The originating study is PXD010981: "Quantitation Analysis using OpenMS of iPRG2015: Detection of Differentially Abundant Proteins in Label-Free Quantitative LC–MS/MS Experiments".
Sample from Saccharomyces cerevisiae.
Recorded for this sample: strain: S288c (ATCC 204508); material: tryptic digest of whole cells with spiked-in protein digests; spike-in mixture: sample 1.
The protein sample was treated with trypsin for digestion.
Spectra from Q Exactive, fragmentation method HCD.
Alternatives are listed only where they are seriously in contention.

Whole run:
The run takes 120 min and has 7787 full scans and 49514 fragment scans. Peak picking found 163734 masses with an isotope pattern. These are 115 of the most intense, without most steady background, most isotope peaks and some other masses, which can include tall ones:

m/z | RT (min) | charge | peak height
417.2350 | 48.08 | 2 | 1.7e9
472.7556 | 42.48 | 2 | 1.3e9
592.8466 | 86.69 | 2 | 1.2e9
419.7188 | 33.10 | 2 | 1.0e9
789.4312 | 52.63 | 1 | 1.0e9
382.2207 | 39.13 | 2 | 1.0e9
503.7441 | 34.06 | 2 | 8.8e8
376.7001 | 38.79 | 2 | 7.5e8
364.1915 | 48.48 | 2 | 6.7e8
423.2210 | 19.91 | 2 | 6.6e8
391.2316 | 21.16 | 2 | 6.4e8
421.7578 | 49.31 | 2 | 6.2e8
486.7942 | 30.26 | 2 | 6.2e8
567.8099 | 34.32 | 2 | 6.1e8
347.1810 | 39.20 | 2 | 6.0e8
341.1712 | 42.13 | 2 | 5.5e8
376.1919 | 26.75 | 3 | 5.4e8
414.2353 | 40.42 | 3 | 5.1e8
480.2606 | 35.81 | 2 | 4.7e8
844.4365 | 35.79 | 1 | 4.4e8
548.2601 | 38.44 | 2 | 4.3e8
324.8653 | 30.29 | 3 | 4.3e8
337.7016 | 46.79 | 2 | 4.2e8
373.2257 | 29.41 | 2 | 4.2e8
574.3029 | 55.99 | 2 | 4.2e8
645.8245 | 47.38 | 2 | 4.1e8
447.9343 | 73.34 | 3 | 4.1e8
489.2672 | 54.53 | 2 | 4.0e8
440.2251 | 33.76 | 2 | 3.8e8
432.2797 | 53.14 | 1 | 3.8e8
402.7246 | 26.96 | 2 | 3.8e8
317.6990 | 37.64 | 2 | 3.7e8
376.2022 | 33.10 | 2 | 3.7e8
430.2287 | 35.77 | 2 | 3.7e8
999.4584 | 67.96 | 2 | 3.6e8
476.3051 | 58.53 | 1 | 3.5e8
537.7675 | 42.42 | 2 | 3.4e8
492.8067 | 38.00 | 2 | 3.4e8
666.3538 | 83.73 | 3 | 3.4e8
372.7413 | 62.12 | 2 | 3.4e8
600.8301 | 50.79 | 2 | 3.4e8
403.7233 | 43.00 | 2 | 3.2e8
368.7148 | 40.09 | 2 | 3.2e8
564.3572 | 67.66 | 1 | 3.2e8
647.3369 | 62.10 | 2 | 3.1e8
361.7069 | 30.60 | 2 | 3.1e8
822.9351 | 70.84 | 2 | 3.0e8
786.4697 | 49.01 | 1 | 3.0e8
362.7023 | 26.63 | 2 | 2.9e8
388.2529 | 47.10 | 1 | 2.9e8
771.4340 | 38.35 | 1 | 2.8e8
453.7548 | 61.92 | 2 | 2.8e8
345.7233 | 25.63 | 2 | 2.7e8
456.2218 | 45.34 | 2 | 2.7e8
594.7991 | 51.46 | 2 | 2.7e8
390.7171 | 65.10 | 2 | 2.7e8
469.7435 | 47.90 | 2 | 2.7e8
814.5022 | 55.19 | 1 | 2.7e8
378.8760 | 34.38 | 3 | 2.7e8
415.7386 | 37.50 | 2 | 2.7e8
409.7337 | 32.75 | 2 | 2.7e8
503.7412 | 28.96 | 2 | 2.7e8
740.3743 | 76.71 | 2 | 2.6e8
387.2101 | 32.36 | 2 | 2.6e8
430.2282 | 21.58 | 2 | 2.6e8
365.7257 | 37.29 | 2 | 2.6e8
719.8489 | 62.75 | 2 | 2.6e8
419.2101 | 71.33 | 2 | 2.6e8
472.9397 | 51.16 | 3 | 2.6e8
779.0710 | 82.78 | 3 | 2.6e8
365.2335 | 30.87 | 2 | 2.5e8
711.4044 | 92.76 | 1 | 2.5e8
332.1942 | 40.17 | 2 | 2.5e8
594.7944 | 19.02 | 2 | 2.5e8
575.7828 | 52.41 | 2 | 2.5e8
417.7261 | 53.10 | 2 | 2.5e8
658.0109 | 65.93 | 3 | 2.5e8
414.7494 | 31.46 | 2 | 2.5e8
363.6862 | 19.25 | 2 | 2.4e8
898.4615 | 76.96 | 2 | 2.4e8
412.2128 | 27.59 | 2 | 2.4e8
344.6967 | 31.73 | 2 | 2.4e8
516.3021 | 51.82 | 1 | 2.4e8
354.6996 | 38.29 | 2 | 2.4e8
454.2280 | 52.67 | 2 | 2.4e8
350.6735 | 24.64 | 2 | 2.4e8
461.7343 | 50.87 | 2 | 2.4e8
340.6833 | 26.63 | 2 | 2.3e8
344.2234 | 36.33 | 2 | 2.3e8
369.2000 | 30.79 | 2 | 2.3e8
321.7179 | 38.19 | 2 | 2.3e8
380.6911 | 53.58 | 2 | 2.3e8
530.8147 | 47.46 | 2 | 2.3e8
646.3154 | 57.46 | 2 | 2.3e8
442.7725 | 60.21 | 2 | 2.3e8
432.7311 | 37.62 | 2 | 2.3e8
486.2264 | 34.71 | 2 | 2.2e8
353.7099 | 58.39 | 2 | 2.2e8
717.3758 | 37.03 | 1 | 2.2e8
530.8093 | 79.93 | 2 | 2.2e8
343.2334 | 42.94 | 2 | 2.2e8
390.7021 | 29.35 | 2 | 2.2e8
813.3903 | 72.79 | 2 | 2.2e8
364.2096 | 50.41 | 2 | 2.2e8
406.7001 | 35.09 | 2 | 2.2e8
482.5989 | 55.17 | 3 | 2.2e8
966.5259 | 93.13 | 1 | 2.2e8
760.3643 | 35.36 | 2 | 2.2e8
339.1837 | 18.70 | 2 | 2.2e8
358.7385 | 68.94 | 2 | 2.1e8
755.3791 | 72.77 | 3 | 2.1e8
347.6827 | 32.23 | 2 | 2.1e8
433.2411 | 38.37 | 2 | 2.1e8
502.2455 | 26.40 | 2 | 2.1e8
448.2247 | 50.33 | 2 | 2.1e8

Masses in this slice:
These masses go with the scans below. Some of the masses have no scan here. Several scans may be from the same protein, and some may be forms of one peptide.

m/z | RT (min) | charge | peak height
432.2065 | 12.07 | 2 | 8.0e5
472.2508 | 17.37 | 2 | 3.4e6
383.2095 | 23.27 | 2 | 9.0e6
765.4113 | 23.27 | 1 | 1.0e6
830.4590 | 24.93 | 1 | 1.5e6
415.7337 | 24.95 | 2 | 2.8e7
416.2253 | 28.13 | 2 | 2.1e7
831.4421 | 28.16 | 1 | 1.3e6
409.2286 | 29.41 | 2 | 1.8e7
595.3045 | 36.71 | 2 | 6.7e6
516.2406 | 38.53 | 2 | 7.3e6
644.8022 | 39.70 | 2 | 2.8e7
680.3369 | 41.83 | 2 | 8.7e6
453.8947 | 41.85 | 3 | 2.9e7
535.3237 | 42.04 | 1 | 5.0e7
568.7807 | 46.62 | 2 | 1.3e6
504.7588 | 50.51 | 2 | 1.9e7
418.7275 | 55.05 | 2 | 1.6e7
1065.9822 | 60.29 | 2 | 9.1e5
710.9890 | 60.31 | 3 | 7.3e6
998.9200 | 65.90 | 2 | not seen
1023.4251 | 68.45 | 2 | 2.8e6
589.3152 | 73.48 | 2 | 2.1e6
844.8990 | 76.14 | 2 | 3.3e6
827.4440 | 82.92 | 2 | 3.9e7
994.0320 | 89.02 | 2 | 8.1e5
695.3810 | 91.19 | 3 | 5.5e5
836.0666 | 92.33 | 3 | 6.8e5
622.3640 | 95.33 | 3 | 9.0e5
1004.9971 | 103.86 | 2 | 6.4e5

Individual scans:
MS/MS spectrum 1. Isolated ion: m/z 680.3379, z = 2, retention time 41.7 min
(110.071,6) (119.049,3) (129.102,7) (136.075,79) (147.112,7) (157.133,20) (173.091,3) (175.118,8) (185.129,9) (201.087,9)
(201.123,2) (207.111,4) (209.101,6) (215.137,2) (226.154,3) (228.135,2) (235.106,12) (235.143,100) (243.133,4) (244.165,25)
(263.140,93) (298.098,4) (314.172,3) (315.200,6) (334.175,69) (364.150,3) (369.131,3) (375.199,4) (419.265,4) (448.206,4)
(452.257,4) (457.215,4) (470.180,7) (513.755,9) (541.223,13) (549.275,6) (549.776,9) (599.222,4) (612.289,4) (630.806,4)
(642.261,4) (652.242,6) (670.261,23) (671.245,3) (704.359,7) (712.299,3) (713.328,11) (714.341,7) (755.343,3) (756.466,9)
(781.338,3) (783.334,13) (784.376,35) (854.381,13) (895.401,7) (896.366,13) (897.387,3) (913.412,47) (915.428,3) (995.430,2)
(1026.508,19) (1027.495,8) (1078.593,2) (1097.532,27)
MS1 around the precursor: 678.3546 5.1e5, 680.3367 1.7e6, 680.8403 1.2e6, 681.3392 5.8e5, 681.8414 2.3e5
Interpreted peaks:
147.11 y1+
244.17 y2+
315.20 y3+
452.26 y4+
612.29 y5+
713.33 y6+
784.38 y7+
913.41 y8+
457.22 y8++
1026.51 y9+
513.76 y9++
1097.53 y10+
549.28 y10++
630.81 y11++
263.14 b2+
334.18 b3+
129.10 y1-H2O+
226.15 y2-H2O+
895.40 y8-H2O+
448.21 y8-H2O++
235.14 a2+
157.13 internal AI-CO
173.09 internal AT
185.13 internal AI
201.09 internal EA
207.11 internal YA-CO
209.10 internal HA
215.14 internal IE-CO
235.11 internal YA
243.13 internal IE
298.10 internal C(cam)H
314.17 internal AIE
369.13 internal C(cam)HA
470.18 internal ATC(cam)H
110.07 imm. H
136.08 imm. Y
Assignment: VYAIEATC(cam)HAPK (0.99)
From: Sterol 24-C-methyltransferase ERG6 (ERG6, P25087)

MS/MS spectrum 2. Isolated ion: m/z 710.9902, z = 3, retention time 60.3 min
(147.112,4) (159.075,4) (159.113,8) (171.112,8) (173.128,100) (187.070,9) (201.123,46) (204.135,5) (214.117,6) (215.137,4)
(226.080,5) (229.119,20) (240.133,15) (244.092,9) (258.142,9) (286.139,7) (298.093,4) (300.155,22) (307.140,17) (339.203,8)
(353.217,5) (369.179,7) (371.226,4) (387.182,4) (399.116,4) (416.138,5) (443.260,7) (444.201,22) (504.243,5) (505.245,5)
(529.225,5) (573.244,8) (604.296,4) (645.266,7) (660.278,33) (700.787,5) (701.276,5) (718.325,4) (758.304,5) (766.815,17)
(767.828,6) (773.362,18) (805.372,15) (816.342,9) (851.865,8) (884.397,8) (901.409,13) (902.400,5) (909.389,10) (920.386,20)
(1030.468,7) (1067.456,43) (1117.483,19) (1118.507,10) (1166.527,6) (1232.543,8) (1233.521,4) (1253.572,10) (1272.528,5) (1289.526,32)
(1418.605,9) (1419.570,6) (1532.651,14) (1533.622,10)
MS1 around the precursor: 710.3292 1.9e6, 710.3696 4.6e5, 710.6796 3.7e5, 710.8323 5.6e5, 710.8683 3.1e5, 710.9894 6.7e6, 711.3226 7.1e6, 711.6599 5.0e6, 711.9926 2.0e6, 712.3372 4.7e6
Interpreted peaks:
147.11 y1+
307.14 y2+
444.20 y3+
573.24 y4+
660.28 y5+
773.36 y6+
387.18 y6++
901.41 y7+
1030.47 y8+
1117.48 y9+
1232.54 y10+
1289.53 y11+
645.27 y11++
1418.61 y12+
1532.65 y13+
766.82 y13++
816.34 y14++
851.87 y15++
909.39 y16++
201.12 b2+
884.40 y7-NH3+
1272.53 y11-NH3+
700.79 y12-H2O++
701.28 y12-NH3++
758.30 y13-NH3++
173.13 a2+
159.08 internal DA-CO
171.11 internal AV
187.07 internal DA
214.12 internal VN
226.08 internal NE-H2O
229.12 internal ID
244.09 internal NE
286.14 internal DAV
298.09 internal HC(cam)
300.16 internal IDA
416.14 internal NEGD
Assignment: SLIDAVNEGDSEQLSEHC(cam)K (0.99)
From: Alpha-soluble NSF attachment protein (SEC17, P32602)

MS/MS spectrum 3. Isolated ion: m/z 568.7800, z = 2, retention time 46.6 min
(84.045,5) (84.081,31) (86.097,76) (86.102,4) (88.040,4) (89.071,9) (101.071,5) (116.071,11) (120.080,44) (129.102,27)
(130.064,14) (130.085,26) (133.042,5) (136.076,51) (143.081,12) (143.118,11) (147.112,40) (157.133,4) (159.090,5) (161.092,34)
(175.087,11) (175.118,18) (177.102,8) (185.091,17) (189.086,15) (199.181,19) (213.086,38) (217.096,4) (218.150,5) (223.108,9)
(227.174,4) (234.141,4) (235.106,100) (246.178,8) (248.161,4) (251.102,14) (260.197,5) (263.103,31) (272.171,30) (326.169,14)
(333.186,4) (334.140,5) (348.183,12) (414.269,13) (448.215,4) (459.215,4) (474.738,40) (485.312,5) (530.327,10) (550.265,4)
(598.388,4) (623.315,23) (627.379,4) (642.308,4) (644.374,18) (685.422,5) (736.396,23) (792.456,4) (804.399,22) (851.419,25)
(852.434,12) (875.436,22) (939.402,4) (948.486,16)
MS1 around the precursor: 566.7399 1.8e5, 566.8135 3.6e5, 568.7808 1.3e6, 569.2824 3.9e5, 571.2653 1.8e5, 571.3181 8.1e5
Interpreted peaks:
147.11 y1+
234.14 y2+
348.18 y3+
623.32 y5+
736.40 y6+
851.42 y7+
948.49 y8+
474.74 y8++
189.09 b2+
129.10 y1-H2O+
130.09 y1-NH3+
459.22 y4-NH3+
161.09 a2+
326.17 internal PDL
84.05 imm. Q-NH3
84.08 imm. K-NH3
86.10 imm. L/I
88.04 imm. D
101.07 imm. Q
120.08 imm. F
Assignment: TSPDLFQNSK (0.99)
From: Vacuole transporter chaperone complex subunit 5 (VTC5, P38966)

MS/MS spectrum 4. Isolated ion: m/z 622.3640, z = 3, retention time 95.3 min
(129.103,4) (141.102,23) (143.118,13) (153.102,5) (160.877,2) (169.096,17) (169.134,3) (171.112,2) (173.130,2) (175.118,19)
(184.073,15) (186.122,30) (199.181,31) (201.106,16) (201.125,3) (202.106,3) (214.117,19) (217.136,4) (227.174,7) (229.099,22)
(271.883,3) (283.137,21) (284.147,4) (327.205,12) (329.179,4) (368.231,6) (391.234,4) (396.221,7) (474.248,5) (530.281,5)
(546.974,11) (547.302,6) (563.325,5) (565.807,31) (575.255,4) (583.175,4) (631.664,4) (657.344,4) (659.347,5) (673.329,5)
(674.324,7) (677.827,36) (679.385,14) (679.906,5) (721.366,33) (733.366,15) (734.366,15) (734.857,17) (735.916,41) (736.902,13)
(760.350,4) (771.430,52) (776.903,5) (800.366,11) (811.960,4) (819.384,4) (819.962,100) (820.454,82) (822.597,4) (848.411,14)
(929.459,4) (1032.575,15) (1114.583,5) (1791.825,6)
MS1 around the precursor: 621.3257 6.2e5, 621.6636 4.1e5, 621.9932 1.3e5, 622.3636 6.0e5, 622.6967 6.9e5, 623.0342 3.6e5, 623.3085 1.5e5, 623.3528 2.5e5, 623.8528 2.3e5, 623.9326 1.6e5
Interpreted peaks:
175.12 y1+
283.14 y4++
733.37 y6+
530.28 y9++
565.81 y10++
735.92 y13++
771.43 y14++
819.96 y15++
546.97 y15+++
227.17 b2+
929.46 y8-NH3+
199.18 a2+
396.22 internal LPAN
Assignment: LLPANLLALGRPAFNER (0.99)
From: Putative ATP-dependent RNA helicase ECM32 (ECM32, P32644)

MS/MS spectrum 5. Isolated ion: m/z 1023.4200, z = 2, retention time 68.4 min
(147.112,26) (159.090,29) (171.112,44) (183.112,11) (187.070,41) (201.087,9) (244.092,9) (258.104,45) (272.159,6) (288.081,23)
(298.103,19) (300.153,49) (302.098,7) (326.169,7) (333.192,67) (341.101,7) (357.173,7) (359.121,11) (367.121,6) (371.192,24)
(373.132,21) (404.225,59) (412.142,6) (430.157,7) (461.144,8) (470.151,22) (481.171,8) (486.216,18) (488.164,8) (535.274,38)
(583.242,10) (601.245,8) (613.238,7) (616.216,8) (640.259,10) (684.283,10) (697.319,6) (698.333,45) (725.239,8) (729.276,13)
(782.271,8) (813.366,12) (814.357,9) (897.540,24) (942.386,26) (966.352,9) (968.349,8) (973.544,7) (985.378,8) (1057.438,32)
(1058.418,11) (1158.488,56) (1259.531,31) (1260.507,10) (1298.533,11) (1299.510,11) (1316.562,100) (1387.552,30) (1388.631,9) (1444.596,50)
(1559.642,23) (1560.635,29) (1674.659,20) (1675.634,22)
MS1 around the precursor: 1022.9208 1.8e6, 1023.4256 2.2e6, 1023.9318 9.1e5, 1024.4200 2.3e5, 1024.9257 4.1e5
Interpreted peaks: none
Assignment: unknown

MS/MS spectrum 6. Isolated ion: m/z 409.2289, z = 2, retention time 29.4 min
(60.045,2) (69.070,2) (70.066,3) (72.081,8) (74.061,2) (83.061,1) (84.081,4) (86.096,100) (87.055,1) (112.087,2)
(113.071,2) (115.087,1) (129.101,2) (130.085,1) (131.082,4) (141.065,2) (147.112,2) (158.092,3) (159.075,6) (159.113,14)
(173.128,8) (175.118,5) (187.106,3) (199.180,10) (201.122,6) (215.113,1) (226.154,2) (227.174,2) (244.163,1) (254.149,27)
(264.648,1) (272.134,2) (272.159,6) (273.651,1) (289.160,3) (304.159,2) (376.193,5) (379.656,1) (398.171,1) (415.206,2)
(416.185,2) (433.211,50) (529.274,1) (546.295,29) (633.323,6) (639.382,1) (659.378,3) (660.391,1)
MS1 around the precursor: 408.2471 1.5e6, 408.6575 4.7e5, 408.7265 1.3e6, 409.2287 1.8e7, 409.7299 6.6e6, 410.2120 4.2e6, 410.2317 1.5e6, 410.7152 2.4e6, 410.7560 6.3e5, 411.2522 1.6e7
Interpreted peaks:
175.12 y1+
289.16 y3+
376.19 y4+
433.21 y5+
546.30 y6+
273.65 y6++
659.38 y7+
159.08 b2+
272.16 b3+
158.09 y1-NH3+
215.11 y2-NH3+
272.13 y3-NH3+
415.21 y5-H2O+
416.19 y5-NH3+
529.27 y6-NH3+
264.65 y6-H2O++
141.07 b2-H2O+
254.15 b3-H2O+
131.08 a2+
244.16 a3+
173.13 internal SI-CO
199.18 internal II-CO
201.12 internal SI
227.17 internal II
60.05 imm. S
86.10 imm. L/I
112.09 imm. R-NH3
Assignment: ASIIGSGGR (0.99)
From: Protein SCP160 (SCP160, P06105)

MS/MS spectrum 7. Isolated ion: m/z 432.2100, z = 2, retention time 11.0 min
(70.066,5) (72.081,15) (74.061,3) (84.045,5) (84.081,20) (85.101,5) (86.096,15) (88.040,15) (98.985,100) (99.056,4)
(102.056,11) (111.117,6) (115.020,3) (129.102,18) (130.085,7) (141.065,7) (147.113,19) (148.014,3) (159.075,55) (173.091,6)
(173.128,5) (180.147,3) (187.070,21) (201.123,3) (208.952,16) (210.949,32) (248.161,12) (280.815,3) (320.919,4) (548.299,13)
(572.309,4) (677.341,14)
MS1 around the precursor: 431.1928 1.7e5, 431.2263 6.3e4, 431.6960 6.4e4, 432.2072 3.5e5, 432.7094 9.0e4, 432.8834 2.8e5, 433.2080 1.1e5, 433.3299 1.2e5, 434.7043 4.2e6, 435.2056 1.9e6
Interpreted peaks:
147.11 y1+
248.16 y2+
548.30 y5+
677.34 y6+
187.07 b2+
129.10 y1-H2O+
130.09 y1-NH3+
88.04 a1+
159.08 a2+
72.08 imm. V
74.06 imm. T
84.05 imm. E-H2O
84.08 imm. K-NH3
102.06 imm. E
Assignment: DAENSVTK (0.95)
From: Protein SCP160 (SCP160, P06105)

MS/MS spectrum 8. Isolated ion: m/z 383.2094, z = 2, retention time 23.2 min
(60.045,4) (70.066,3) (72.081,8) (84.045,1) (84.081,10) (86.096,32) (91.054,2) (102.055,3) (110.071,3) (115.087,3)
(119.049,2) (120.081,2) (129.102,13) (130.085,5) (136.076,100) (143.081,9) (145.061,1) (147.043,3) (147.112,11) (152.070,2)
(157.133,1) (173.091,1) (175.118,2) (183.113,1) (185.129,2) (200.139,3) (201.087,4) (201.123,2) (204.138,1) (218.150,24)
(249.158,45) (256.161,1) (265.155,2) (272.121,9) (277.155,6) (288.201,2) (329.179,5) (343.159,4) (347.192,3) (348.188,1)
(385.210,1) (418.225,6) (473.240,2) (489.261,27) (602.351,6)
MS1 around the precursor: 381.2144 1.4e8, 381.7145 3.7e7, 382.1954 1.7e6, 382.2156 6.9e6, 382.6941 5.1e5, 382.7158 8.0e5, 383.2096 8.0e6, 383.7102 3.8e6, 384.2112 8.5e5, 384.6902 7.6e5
Interpreted peaks:
147.11 y1+
218.15 y2+
347.19 y3+
418.23 y4+
489.26 y5+
602.35 y6+
277.16 b2+
348.19 b3+
129.10 y1-H2O+
130.09 y1-NH3+
200.14 y2-H2O+
201.12 y2-NH3+
329.18 y3-H2O+
249.16 a2+
115.09 internal AA-CO
143.08 internal AA
157.13 internal LA-CO
173.09 internal AE-CO
185.13 internal LA
201.09 internal AE
343.16 internal AAEA
385.21 internal LAAE
84.05 imm. E-H2O
84.08 imm. K-NH3
86.10 imm. L/I
102.06 imm. E
136.08 imm. Y
Assignment: YLAAEAK (0.99)
From: Protein SCP160 (SCP160, P06105)

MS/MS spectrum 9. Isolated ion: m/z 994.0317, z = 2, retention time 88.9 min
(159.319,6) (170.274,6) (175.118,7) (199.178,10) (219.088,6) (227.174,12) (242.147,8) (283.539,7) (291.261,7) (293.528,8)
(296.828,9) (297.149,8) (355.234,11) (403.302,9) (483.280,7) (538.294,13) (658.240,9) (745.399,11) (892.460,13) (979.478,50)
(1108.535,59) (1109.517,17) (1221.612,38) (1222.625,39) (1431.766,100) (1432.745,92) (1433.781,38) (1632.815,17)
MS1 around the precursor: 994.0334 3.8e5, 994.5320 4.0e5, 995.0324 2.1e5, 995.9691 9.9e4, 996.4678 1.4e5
Interpreted peaks:
175.12 y1+
745.40 y7+
892.46 y8+
979.48 y9+
1108.54 y10+
1221.61 y11+
1431.77 y13+
1632.82 y15+
227.17 b2+
355.23 b3+
538.29 b5-H2O+
199.18 a2+
242.15 internal LQ
1222.63 y11+ isotope
Assignment: ILQSNPILESFGNAQTVR (0.99)
From: Myosin-1 (MYO1, P08964)

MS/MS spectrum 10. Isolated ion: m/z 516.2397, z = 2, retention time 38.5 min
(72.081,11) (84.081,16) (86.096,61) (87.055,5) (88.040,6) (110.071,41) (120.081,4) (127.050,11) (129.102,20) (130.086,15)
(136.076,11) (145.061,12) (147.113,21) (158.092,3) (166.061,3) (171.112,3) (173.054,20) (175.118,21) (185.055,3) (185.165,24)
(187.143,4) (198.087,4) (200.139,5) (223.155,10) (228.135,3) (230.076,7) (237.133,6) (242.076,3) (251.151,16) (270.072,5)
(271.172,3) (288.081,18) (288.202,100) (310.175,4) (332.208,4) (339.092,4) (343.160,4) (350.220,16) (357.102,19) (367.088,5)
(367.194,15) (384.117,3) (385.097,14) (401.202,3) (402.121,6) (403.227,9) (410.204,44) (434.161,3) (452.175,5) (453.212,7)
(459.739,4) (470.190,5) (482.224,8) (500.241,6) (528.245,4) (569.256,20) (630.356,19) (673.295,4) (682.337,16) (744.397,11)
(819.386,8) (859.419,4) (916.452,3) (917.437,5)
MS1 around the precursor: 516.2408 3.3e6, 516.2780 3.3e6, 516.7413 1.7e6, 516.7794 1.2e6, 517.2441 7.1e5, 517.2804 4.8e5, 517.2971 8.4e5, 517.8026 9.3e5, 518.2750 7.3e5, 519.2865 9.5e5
Interpreted peaks:
175.12 y1+
288.20 y2+
403.23 y3+
630.36 y5+
744.40 y6+
859.42 y7+
916.45 y8+
173.05 b2+
288.08 b3+
402.12 b4+
158.09 y1-NH3+
271.17 y2-NH3+
500.24 y4-NH3+
270.07 b3-H2O+
384.12 b4-H2O+
385.10 b4-NH3+
88.04 a1+
145.06 a2+
200.14 internal NI-CO
228.14 internal NI
230.08 internal DN
343.16 internal DNI
86.10 imm. L/I
87.06 imm. N
Assignment: N(deam)GDNINDIR (0.98)
From: Protein SCP160 (SCP160, P06105)

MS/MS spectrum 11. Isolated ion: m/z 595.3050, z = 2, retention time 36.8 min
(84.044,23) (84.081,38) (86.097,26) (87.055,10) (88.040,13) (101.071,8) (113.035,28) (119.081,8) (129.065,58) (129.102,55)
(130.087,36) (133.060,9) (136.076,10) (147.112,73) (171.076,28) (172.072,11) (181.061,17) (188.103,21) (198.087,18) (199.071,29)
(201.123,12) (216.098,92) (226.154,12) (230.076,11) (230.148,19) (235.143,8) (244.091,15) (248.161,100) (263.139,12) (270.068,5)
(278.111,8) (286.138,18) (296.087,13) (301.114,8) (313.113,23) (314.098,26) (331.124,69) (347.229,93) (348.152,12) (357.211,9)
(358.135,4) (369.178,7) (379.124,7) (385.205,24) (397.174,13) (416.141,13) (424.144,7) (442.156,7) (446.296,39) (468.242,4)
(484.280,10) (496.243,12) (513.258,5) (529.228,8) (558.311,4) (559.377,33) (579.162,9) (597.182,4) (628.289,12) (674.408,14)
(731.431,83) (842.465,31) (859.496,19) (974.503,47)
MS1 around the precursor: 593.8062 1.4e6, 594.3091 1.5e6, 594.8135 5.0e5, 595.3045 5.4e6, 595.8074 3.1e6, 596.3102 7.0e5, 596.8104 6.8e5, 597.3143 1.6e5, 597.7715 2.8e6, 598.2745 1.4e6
Interpreted peaks:
147.11 y1+
248.16 y2+
347.23 y3+
446.30 y4+
559.38 y5+
674.41 y6+
731.43 y7+
859.50 y8+
974.50 y9+
216.10 b2+
331.12 b3+
129.10 y1-H2O+
130.09 y1-NH3+
230.15 y2-H2O+
357.21 y7-H2O++
842.47 y8-NH3+
198.09 b2-H2O+
199.07 b2-NH3+
313.11 b3-H2O+
314.10 b3-NH3+
442.16 b4-NH3+
188.10 a2+
201.12 internal VT
230.08 internal ND
244.09 internal DQ
286.14 internal GDL
301.11 internal DQG
358.14 internal NDQ
385.21 internal GDLV
416.14 internal DQGD
84.04 imm. Q-NH3
84.08 imm. K-NH3
86.10 imm. L/I
87.06 imm. N
88.04 imm. D
101.07 imm. Q
Assignment: TNDQGDLVVTK (0.99)
From: Imidazole glycerol phosphate synthase hisHF (HIS7, P33734)

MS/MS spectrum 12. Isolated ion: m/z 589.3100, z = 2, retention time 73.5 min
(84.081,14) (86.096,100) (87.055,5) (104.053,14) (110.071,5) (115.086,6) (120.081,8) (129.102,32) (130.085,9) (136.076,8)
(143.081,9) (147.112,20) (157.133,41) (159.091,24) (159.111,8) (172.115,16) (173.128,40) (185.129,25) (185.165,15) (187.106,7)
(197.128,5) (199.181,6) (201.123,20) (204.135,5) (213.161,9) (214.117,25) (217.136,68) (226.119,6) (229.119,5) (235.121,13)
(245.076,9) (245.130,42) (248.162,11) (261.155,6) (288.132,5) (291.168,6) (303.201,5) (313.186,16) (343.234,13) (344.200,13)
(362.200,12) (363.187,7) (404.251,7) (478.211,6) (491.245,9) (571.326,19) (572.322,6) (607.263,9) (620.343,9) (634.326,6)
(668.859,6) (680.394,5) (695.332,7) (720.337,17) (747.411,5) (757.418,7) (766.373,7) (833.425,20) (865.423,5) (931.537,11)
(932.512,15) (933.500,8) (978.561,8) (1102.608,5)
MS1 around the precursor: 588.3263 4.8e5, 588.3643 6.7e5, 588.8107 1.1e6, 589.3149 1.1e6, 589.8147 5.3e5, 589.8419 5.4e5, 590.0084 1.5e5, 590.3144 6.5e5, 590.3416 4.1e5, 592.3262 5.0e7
Interpreted peaks:
147.11 y1+
248.16 y2+
363.19 y3+
478.21 y4+
607.26 y5+
720.34 y6+
833.43 y7+
932.51 y8+
245.13 b2+
344.20 b3+
129.10 y1-H2O+
130.09 y1-NH3+
217.14 a2+
84.08 imm. K-NH3
86.10 imm. L/I
104.05 imm. M
Assignment: MLVLLEDDTK isolated at M+1 (0.99)
From: Uncharacterized protein YML108W (YML108W, Q03759)

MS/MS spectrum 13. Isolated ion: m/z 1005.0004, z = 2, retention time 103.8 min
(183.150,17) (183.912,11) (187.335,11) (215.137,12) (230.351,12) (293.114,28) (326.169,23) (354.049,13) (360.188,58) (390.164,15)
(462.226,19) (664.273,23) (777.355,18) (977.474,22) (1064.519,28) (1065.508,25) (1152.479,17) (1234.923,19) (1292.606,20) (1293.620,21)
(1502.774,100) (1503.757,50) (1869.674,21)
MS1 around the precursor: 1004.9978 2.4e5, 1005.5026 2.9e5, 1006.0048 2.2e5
Interpreted peaks:
462.23 y4+
664.27 y6+
777.36 y7+
977.47 y9+
1064.52 y10+
1292.61 y12+
1502.77 y14+
215.14 b2+
360.19 b3-H2O+
293.11 internal YE
326.17 internal PID
390.16 internal YEP
1293.62 y12+ isotope
Assignment: LTYEPIDLSSILSDGEEK (0.90)
From: Protein SCP160 (SCP160, P06105)

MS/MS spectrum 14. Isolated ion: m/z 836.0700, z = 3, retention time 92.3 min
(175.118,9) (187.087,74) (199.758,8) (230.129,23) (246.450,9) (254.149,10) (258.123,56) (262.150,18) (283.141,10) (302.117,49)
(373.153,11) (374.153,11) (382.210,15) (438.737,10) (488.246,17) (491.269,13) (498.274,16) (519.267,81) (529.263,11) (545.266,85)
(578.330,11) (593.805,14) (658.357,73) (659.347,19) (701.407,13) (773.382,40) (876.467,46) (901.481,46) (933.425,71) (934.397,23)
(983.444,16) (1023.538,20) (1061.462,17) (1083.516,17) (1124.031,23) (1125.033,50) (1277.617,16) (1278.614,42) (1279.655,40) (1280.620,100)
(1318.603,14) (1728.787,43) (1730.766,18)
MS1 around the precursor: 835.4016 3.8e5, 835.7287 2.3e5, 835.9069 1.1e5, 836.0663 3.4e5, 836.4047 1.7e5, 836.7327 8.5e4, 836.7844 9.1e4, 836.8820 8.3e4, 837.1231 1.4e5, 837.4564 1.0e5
Interpreted peaks:
175.12 y1+
262.15 y2+
488.25 y4+
545.27 y5+
658.36 y6+
773.38 y7+
933.43 y8+
1061.46 y9+
1728.79 y14+
1124.03 y19++
258.12 b2+
230.13 a2+
254.15 internal PGV
382.21 internal PGVQ
519.27 internal PGVQH
Assignment: AWPGVQHPLFFYQC(cam)DLGPESR isolated at M+2 (0.99)
From: Putative ATP-dependent RNA helicase ECM32 (ECM32, P32644)

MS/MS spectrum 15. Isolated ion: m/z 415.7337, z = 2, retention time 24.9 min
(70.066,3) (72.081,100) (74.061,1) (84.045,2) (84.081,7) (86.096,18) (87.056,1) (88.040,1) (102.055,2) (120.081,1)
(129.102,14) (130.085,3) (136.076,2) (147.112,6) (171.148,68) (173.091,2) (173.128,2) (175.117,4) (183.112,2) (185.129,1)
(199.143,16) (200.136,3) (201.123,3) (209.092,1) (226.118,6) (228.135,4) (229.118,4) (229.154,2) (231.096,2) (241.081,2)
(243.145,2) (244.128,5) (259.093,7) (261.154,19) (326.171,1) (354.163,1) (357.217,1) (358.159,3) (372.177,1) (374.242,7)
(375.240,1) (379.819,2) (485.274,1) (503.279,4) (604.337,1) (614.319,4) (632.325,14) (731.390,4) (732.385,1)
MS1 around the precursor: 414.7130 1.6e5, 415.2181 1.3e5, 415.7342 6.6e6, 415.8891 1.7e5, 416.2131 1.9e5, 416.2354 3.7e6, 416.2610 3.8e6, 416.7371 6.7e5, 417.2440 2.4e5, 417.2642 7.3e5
Interpreted peaks:
147.11 y1+
261.15 y2+
374.24 y3+
503.28 y4+
632.33 y5+
731.39 y6+
199.14 b2+
129.10 y1-H2O+
130.09 y1-NH3+
243.15 y2-H2O+
244.13 y2-NH3+
485.27 y4-H2O+
171.15 a2+
201.12 internal VE-CO
228.14 internal IN
229.12 internal VE
231.10 internal EE-CO
241.08 internal EE-H2O
259.09 internal EE
354.16 internal EEI-H2O
358.16 internal VEE
372.18 internal EEI
72.08 imm. V
84.05 imm. E-H2O
84.08 imm. K-NH3
86.10 imm. L/I
87.06 imm. N
102.06 imm. E
Assignment: VVEEINK (0.99)
From: Protein SCP160 (SCP160, P06105) (or a close relative)

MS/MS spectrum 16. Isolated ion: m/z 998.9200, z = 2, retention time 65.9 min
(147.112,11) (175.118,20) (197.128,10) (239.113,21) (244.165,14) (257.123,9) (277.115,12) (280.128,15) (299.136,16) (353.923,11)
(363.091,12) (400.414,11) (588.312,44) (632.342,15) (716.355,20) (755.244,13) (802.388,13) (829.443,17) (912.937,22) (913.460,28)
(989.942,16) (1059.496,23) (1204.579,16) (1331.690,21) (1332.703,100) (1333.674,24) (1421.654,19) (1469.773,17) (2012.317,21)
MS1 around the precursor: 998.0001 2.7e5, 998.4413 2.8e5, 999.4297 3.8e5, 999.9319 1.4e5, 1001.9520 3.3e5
Interpreted peaks:
175.12 y1+
588.31 y5+
716.36 y6+
829.44 y7+
1059.50 y9+
257.12 b2+
239.11 b2-H2O+
Assignment: QQFENC(cam)MDDLQGNELR (0.90)
From: Myosin-1 (MYO1, P08964)

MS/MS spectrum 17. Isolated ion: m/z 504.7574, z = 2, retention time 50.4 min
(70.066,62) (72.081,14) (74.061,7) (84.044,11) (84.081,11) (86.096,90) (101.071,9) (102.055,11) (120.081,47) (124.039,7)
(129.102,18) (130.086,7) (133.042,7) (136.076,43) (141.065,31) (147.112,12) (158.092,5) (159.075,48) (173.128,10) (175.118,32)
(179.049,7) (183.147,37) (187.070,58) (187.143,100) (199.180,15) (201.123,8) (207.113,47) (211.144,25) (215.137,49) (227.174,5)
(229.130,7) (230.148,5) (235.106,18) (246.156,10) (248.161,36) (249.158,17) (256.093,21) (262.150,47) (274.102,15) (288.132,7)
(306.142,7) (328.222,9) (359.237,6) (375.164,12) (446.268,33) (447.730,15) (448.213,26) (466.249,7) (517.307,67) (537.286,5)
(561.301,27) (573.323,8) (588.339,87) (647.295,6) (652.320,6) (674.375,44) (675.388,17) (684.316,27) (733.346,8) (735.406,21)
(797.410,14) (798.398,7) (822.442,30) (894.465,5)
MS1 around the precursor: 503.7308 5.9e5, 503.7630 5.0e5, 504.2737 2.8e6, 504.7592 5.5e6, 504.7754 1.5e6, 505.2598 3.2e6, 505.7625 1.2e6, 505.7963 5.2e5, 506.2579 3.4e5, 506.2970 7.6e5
Interpreted peaks:
175.12 y1+
246.16 y2+
359.24 y3+
446.27 y4+
517.31 y5+
588.34 y6+
735.41 y7+
822.44 y8+
187.07 b2+
274.10 b3+
158.09 y1-NH3+
229.13 y2-NH3+
256.09 b3-H2O+
159.08 a2+
288.13 internal SFA-H2O
306.14 internal SFA
84.04 imm. E-H2O
86.10 imm. L/I
102.06 imm. E
120.08 imm. F
Assignment: GESFAASIAR (0.99)
From: Sterol 24-C-methyltransferase ERG6 (ERG6, P25087)

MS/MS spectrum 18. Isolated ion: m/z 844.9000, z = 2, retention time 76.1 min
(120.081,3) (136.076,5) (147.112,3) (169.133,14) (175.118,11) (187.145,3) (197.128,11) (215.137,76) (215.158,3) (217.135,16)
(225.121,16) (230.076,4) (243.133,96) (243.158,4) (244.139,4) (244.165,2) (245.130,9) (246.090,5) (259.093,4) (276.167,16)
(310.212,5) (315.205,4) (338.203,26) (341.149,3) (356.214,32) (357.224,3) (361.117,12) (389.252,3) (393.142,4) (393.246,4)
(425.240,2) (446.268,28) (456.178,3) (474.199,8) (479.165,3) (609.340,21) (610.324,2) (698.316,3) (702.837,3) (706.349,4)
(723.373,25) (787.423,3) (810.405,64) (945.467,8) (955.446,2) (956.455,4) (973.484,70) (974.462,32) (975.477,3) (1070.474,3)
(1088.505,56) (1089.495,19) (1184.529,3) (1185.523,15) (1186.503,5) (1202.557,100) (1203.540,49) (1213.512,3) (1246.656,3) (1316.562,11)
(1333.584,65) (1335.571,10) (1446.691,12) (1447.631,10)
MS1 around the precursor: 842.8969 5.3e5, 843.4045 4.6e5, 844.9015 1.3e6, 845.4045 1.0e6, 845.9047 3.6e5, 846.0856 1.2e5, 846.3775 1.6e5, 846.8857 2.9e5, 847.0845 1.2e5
Interpreted peaks:
175.12 y1+
276.17 y2+
389.25 y3+
446.27 y4+
609.34 y5+
723.37 y6+
810.41 y7+
973.48 y8+
1088.51 y9+
1202.56 y10+
1333.58 y11+
1446.69 y12+
243.13 b2+
356.21 b3+
706.35 y6-NH3+
955.45 y8-H2O+
956.46 y8-NH3+
1070.47 y9-H2O+
1184.53 y10-H2O+
1185.52 y10-NH3+
1316.56 y11-NH3+
225.12 b2-H2O+
338.20 b3-H2O+
698.32 b6-H2O+
215.14 a2+
217.14 internal LM-CO
230.08 internal ND
245.13 internal LM
246.09 internal MN
361.12 internal MND
393.14 internal NDY
474.20 internal LMND
136.08 imm. Y
Assignment: ELLMNDYSNYGLTR (0.99)
From: Imidazole glycerol phosphate synthase hisHF (HIS7, P33734)

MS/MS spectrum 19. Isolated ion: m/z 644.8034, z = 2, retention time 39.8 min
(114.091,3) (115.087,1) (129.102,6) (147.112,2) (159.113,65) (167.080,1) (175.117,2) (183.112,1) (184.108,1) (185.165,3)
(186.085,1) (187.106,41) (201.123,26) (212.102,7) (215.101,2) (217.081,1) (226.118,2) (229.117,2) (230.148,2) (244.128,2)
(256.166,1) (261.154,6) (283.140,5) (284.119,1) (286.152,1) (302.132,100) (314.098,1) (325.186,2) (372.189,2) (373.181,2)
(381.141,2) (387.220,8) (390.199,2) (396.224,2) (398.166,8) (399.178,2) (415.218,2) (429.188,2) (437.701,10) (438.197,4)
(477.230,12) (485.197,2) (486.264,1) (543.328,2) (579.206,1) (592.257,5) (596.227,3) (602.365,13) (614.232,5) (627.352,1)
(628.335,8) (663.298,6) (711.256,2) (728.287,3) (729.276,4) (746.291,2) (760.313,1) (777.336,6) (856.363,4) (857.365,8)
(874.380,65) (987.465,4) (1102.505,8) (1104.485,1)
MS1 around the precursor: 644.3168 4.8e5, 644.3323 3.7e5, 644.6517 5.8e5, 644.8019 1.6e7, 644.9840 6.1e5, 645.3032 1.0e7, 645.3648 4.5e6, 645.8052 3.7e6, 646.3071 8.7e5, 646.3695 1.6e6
Interpreted peaks:
147.11 y1+
261.15 y2+
390.20 y3+
477.23 y4+
592.26 y5+
663.30 y6+
777.34 y7+
874.38 y8+
437.70 y8++
987.47 y9+
1102.51 y10+
187.11 b2+
302.13 b3+
415.22 b4+
129.10 y1-H2O+
244.13 y2-NH3+
372.19 y3-H2O+
760.31 y7-NH3+
856.36 y8-H2O+
857.37 y8-NH3+
429.19 y8-NH3++
284.12 b3-H2O+
159.11 a2+
387.22 a4+
184.11 internal PN-CO
186.09 internal NA
201.12 internal DI-CO
212.10 internal PN
215.10 internal VD
217.08 internal SE
229.12 internal DI
283.14 internal PNA
325.19 internal IPN
396.22 internal IPNA
398.17 internal PNAD
485.20 internal PNADS
Assignment: SVDIPNADSENK (0.99)
From: Protein SCP160 (SCP160, P06105)

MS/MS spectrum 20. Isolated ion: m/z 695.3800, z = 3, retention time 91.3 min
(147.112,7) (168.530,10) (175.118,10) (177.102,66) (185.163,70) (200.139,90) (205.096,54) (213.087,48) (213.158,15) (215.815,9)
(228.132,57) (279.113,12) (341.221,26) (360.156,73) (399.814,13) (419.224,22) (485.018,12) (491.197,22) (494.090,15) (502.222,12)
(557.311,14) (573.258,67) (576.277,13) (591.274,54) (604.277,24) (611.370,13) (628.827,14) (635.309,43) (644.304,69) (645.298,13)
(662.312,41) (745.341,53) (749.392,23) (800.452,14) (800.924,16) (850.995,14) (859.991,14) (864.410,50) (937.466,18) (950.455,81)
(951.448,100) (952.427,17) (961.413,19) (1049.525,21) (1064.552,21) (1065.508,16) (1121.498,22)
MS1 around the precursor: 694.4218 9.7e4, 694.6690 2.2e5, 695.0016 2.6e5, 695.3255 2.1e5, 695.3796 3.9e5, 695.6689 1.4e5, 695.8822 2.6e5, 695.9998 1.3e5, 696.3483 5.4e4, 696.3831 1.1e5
Interpreted peaks: none
Assignment: no peptide assigned

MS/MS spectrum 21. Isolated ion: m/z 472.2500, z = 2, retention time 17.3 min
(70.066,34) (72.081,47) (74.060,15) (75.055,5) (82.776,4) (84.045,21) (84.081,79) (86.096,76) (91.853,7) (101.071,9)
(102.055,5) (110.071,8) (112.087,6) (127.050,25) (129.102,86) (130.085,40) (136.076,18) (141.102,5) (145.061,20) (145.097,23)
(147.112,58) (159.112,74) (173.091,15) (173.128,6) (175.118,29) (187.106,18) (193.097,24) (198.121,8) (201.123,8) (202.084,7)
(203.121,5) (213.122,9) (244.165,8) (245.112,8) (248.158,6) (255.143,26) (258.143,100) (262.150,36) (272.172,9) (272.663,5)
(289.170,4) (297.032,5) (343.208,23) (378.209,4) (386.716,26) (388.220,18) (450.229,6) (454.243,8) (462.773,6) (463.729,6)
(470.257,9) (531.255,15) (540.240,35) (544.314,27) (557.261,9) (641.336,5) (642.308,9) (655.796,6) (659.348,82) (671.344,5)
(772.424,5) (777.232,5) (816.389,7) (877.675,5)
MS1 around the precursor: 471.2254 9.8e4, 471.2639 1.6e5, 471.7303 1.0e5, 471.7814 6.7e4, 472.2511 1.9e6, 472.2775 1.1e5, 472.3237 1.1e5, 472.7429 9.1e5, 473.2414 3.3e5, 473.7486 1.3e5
Interpreted peaks: none
Assignment: unknown

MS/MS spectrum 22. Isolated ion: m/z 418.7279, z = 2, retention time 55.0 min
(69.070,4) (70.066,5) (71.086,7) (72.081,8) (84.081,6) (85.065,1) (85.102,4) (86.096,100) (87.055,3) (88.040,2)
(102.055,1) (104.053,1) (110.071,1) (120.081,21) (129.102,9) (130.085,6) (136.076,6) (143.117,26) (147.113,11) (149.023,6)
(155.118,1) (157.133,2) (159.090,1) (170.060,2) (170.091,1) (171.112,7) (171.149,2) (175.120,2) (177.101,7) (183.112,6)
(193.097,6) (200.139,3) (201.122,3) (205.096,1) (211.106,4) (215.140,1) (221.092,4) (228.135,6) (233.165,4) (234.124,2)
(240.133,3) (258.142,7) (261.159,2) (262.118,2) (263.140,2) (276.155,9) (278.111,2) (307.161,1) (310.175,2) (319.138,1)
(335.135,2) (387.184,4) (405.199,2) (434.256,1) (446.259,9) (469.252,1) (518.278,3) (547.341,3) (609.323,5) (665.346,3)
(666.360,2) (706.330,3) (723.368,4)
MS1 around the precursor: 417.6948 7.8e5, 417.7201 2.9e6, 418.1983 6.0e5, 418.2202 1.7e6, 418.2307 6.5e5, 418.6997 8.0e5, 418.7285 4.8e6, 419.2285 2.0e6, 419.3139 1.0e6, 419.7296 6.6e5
Interpreted peaks:
147.11 y1+
446.26 y4+
609.32 y5+
723.37 y6+
228.14 b2+
129.10 y1-H2O+
130.09 y1-NH3+
706.33 y6-NH3+
211.11 b2-NH3+
200.14 a2+
193.10 internal YG-CO
221.09 internal YG
278.11 internal NY
335.14 internal NYG
84.08 imm. K-NH3
86.10 imm. L/I
87.06 imm. N
102.06 imm. E
136.08 imm. Y
Assignment: INYGELK (0.40); alternatively IYNGELK (0.30)

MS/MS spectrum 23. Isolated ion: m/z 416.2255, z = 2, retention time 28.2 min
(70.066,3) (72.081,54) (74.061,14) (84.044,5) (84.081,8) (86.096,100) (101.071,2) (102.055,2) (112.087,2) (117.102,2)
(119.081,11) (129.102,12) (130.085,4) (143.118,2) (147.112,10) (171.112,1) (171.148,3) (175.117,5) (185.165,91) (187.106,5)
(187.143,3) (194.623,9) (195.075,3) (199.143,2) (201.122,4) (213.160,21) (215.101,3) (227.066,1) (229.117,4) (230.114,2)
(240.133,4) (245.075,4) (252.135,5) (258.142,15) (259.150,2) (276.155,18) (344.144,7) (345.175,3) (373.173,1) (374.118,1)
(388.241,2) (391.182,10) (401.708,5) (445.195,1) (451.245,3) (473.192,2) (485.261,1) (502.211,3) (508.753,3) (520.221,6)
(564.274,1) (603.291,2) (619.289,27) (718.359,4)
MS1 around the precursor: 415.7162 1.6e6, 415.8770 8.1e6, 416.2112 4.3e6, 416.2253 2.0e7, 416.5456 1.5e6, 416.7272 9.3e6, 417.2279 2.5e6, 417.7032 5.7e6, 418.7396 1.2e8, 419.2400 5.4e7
Interpreted peaks:
147.11 y1+
276.16 y2+
391.18 y3+
520.22 y4+
619.29 y5+
718.36 y6+
213.16 b2+
129.10 y1-H2O+
130.09 y1-NH3+
258.14 y2-H2O+
373.17 y3-H2O+
502.21 y4-H2O+
185.17 a2+
171.15 internal VV-CO
199.14 internal VV
201.12 internal VE-CO
227.07 internal ED-H2O
229.12 internal VE
245.08 internal ED
344.14 internal VED
374.12 internal EDE
72.08 imm. V
84.04 imm. E-H2O
84.08 imm. K-NH3
86.10 imm. L/I
102.06 imm. E
Assignment: LVVEDEK (0.99)
From: Protein SCP160 (SCP160, P06105)

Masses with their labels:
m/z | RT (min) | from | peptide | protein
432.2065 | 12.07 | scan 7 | DAENSVTK | SCP160
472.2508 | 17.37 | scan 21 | unknown | -
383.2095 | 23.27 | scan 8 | YLAAEAK | SCP160
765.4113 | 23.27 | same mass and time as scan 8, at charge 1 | YLAAEAK | SCP160
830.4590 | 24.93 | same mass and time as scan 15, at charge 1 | VVEEINK | SCP160 (or a close relative)
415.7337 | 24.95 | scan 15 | VVEEINK | SCP160 (or a close relative)
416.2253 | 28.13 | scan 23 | LVVEDEK | SCP160
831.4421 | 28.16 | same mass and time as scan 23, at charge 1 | LVVEDEK | SCP160
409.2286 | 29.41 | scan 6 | ASIIGSGGR | SCP160
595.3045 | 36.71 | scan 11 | TNDQGDLVVTK | HIS7
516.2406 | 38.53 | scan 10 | N(deam)GDNINDIR | SCP160
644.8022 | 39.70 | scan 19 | SVDIPNADSENK | SCP160
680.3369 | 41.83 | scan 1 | VYAIEATC(cam)HAPK | ERG6
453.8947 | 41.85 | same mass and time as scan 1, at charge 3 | VYAIEATC(cam)HAPK | ERG6
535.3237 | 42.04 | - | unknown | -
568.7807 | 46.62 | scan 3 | TSPDLFQNSK | VTC5
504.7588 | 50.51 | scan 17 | GESFAASIAR | ERG6
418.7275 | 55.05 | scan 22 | INYGELK (only a guess) | -
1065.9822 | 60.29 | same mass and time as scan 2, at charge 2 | SLIDAVNEGDSEQLSEHC(cam)K | SEC17
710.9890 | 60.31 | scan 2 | SLIDAVNEGDSEQLSEHC(cam)K | SEC17
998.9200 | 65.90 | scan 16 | QQFENC(cam)MDDLQGNELR | MYO1
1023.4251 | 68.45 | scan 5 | unknown | -
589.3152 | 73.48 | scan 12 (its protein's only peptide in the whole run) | MLVLLEDDTK isolated at M+1 | YML108W (rests on one peptide)
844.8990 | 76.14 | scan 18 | ELLMNDYSNYGLTR | HIS7
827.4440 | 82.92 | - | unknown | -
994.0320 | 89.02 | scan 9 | ILQSNPILESFGNAQTVR | MYO1
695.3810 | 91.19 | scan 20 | unknown | -
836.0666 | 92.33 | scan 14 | AWPGVQHPLFFYQC(cam)DLGPESR isolated at M+2 | ECM32
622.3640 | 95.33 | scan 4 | LLPANLLALGRPAFNER | ECM32
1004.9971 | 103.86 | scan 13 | LTYEPIDLSSILSDGEEK | SCP160

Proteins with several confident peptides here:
- Scans 1 and 17: 2 peptides of Sterol 24-C-methyltransferase ERG6 (ERG6, P25087). These scans cover residues 97-106 and 191-202 of its 383 residues.
- Scans 4 and 14: 2 peptides of Putative ATP-dependent RNA helicase ECM32 (ECM32, P32644). These scans cover residues 532-548 and 913-933 of its 1121 residues.
- Scans 6, 7, 8, 10, 13, 15, 19 and 23: 8 peptides of Protein SCP160 (SCP160, P06105). These scans cover residues 190-198, 264-270, 701-707, 801-809, 900-911, 925-931, 935-942 and 1100-1117 of its 1222 residues. 1 of the peptides could also come from a close relative.
- Scans 9 and 16: 2 peptides of Myosin-1 (MYO1, P08964). These scans cover residues 224-241 and 1483-1498 of its 1928 residues.
- Scans 11 and 18: 2 peptides of Imidazole glycerol phosphate synthase hisHF (HIS7, P33734). These scans cover residues 225-238 and 248-258 of its 552 residues.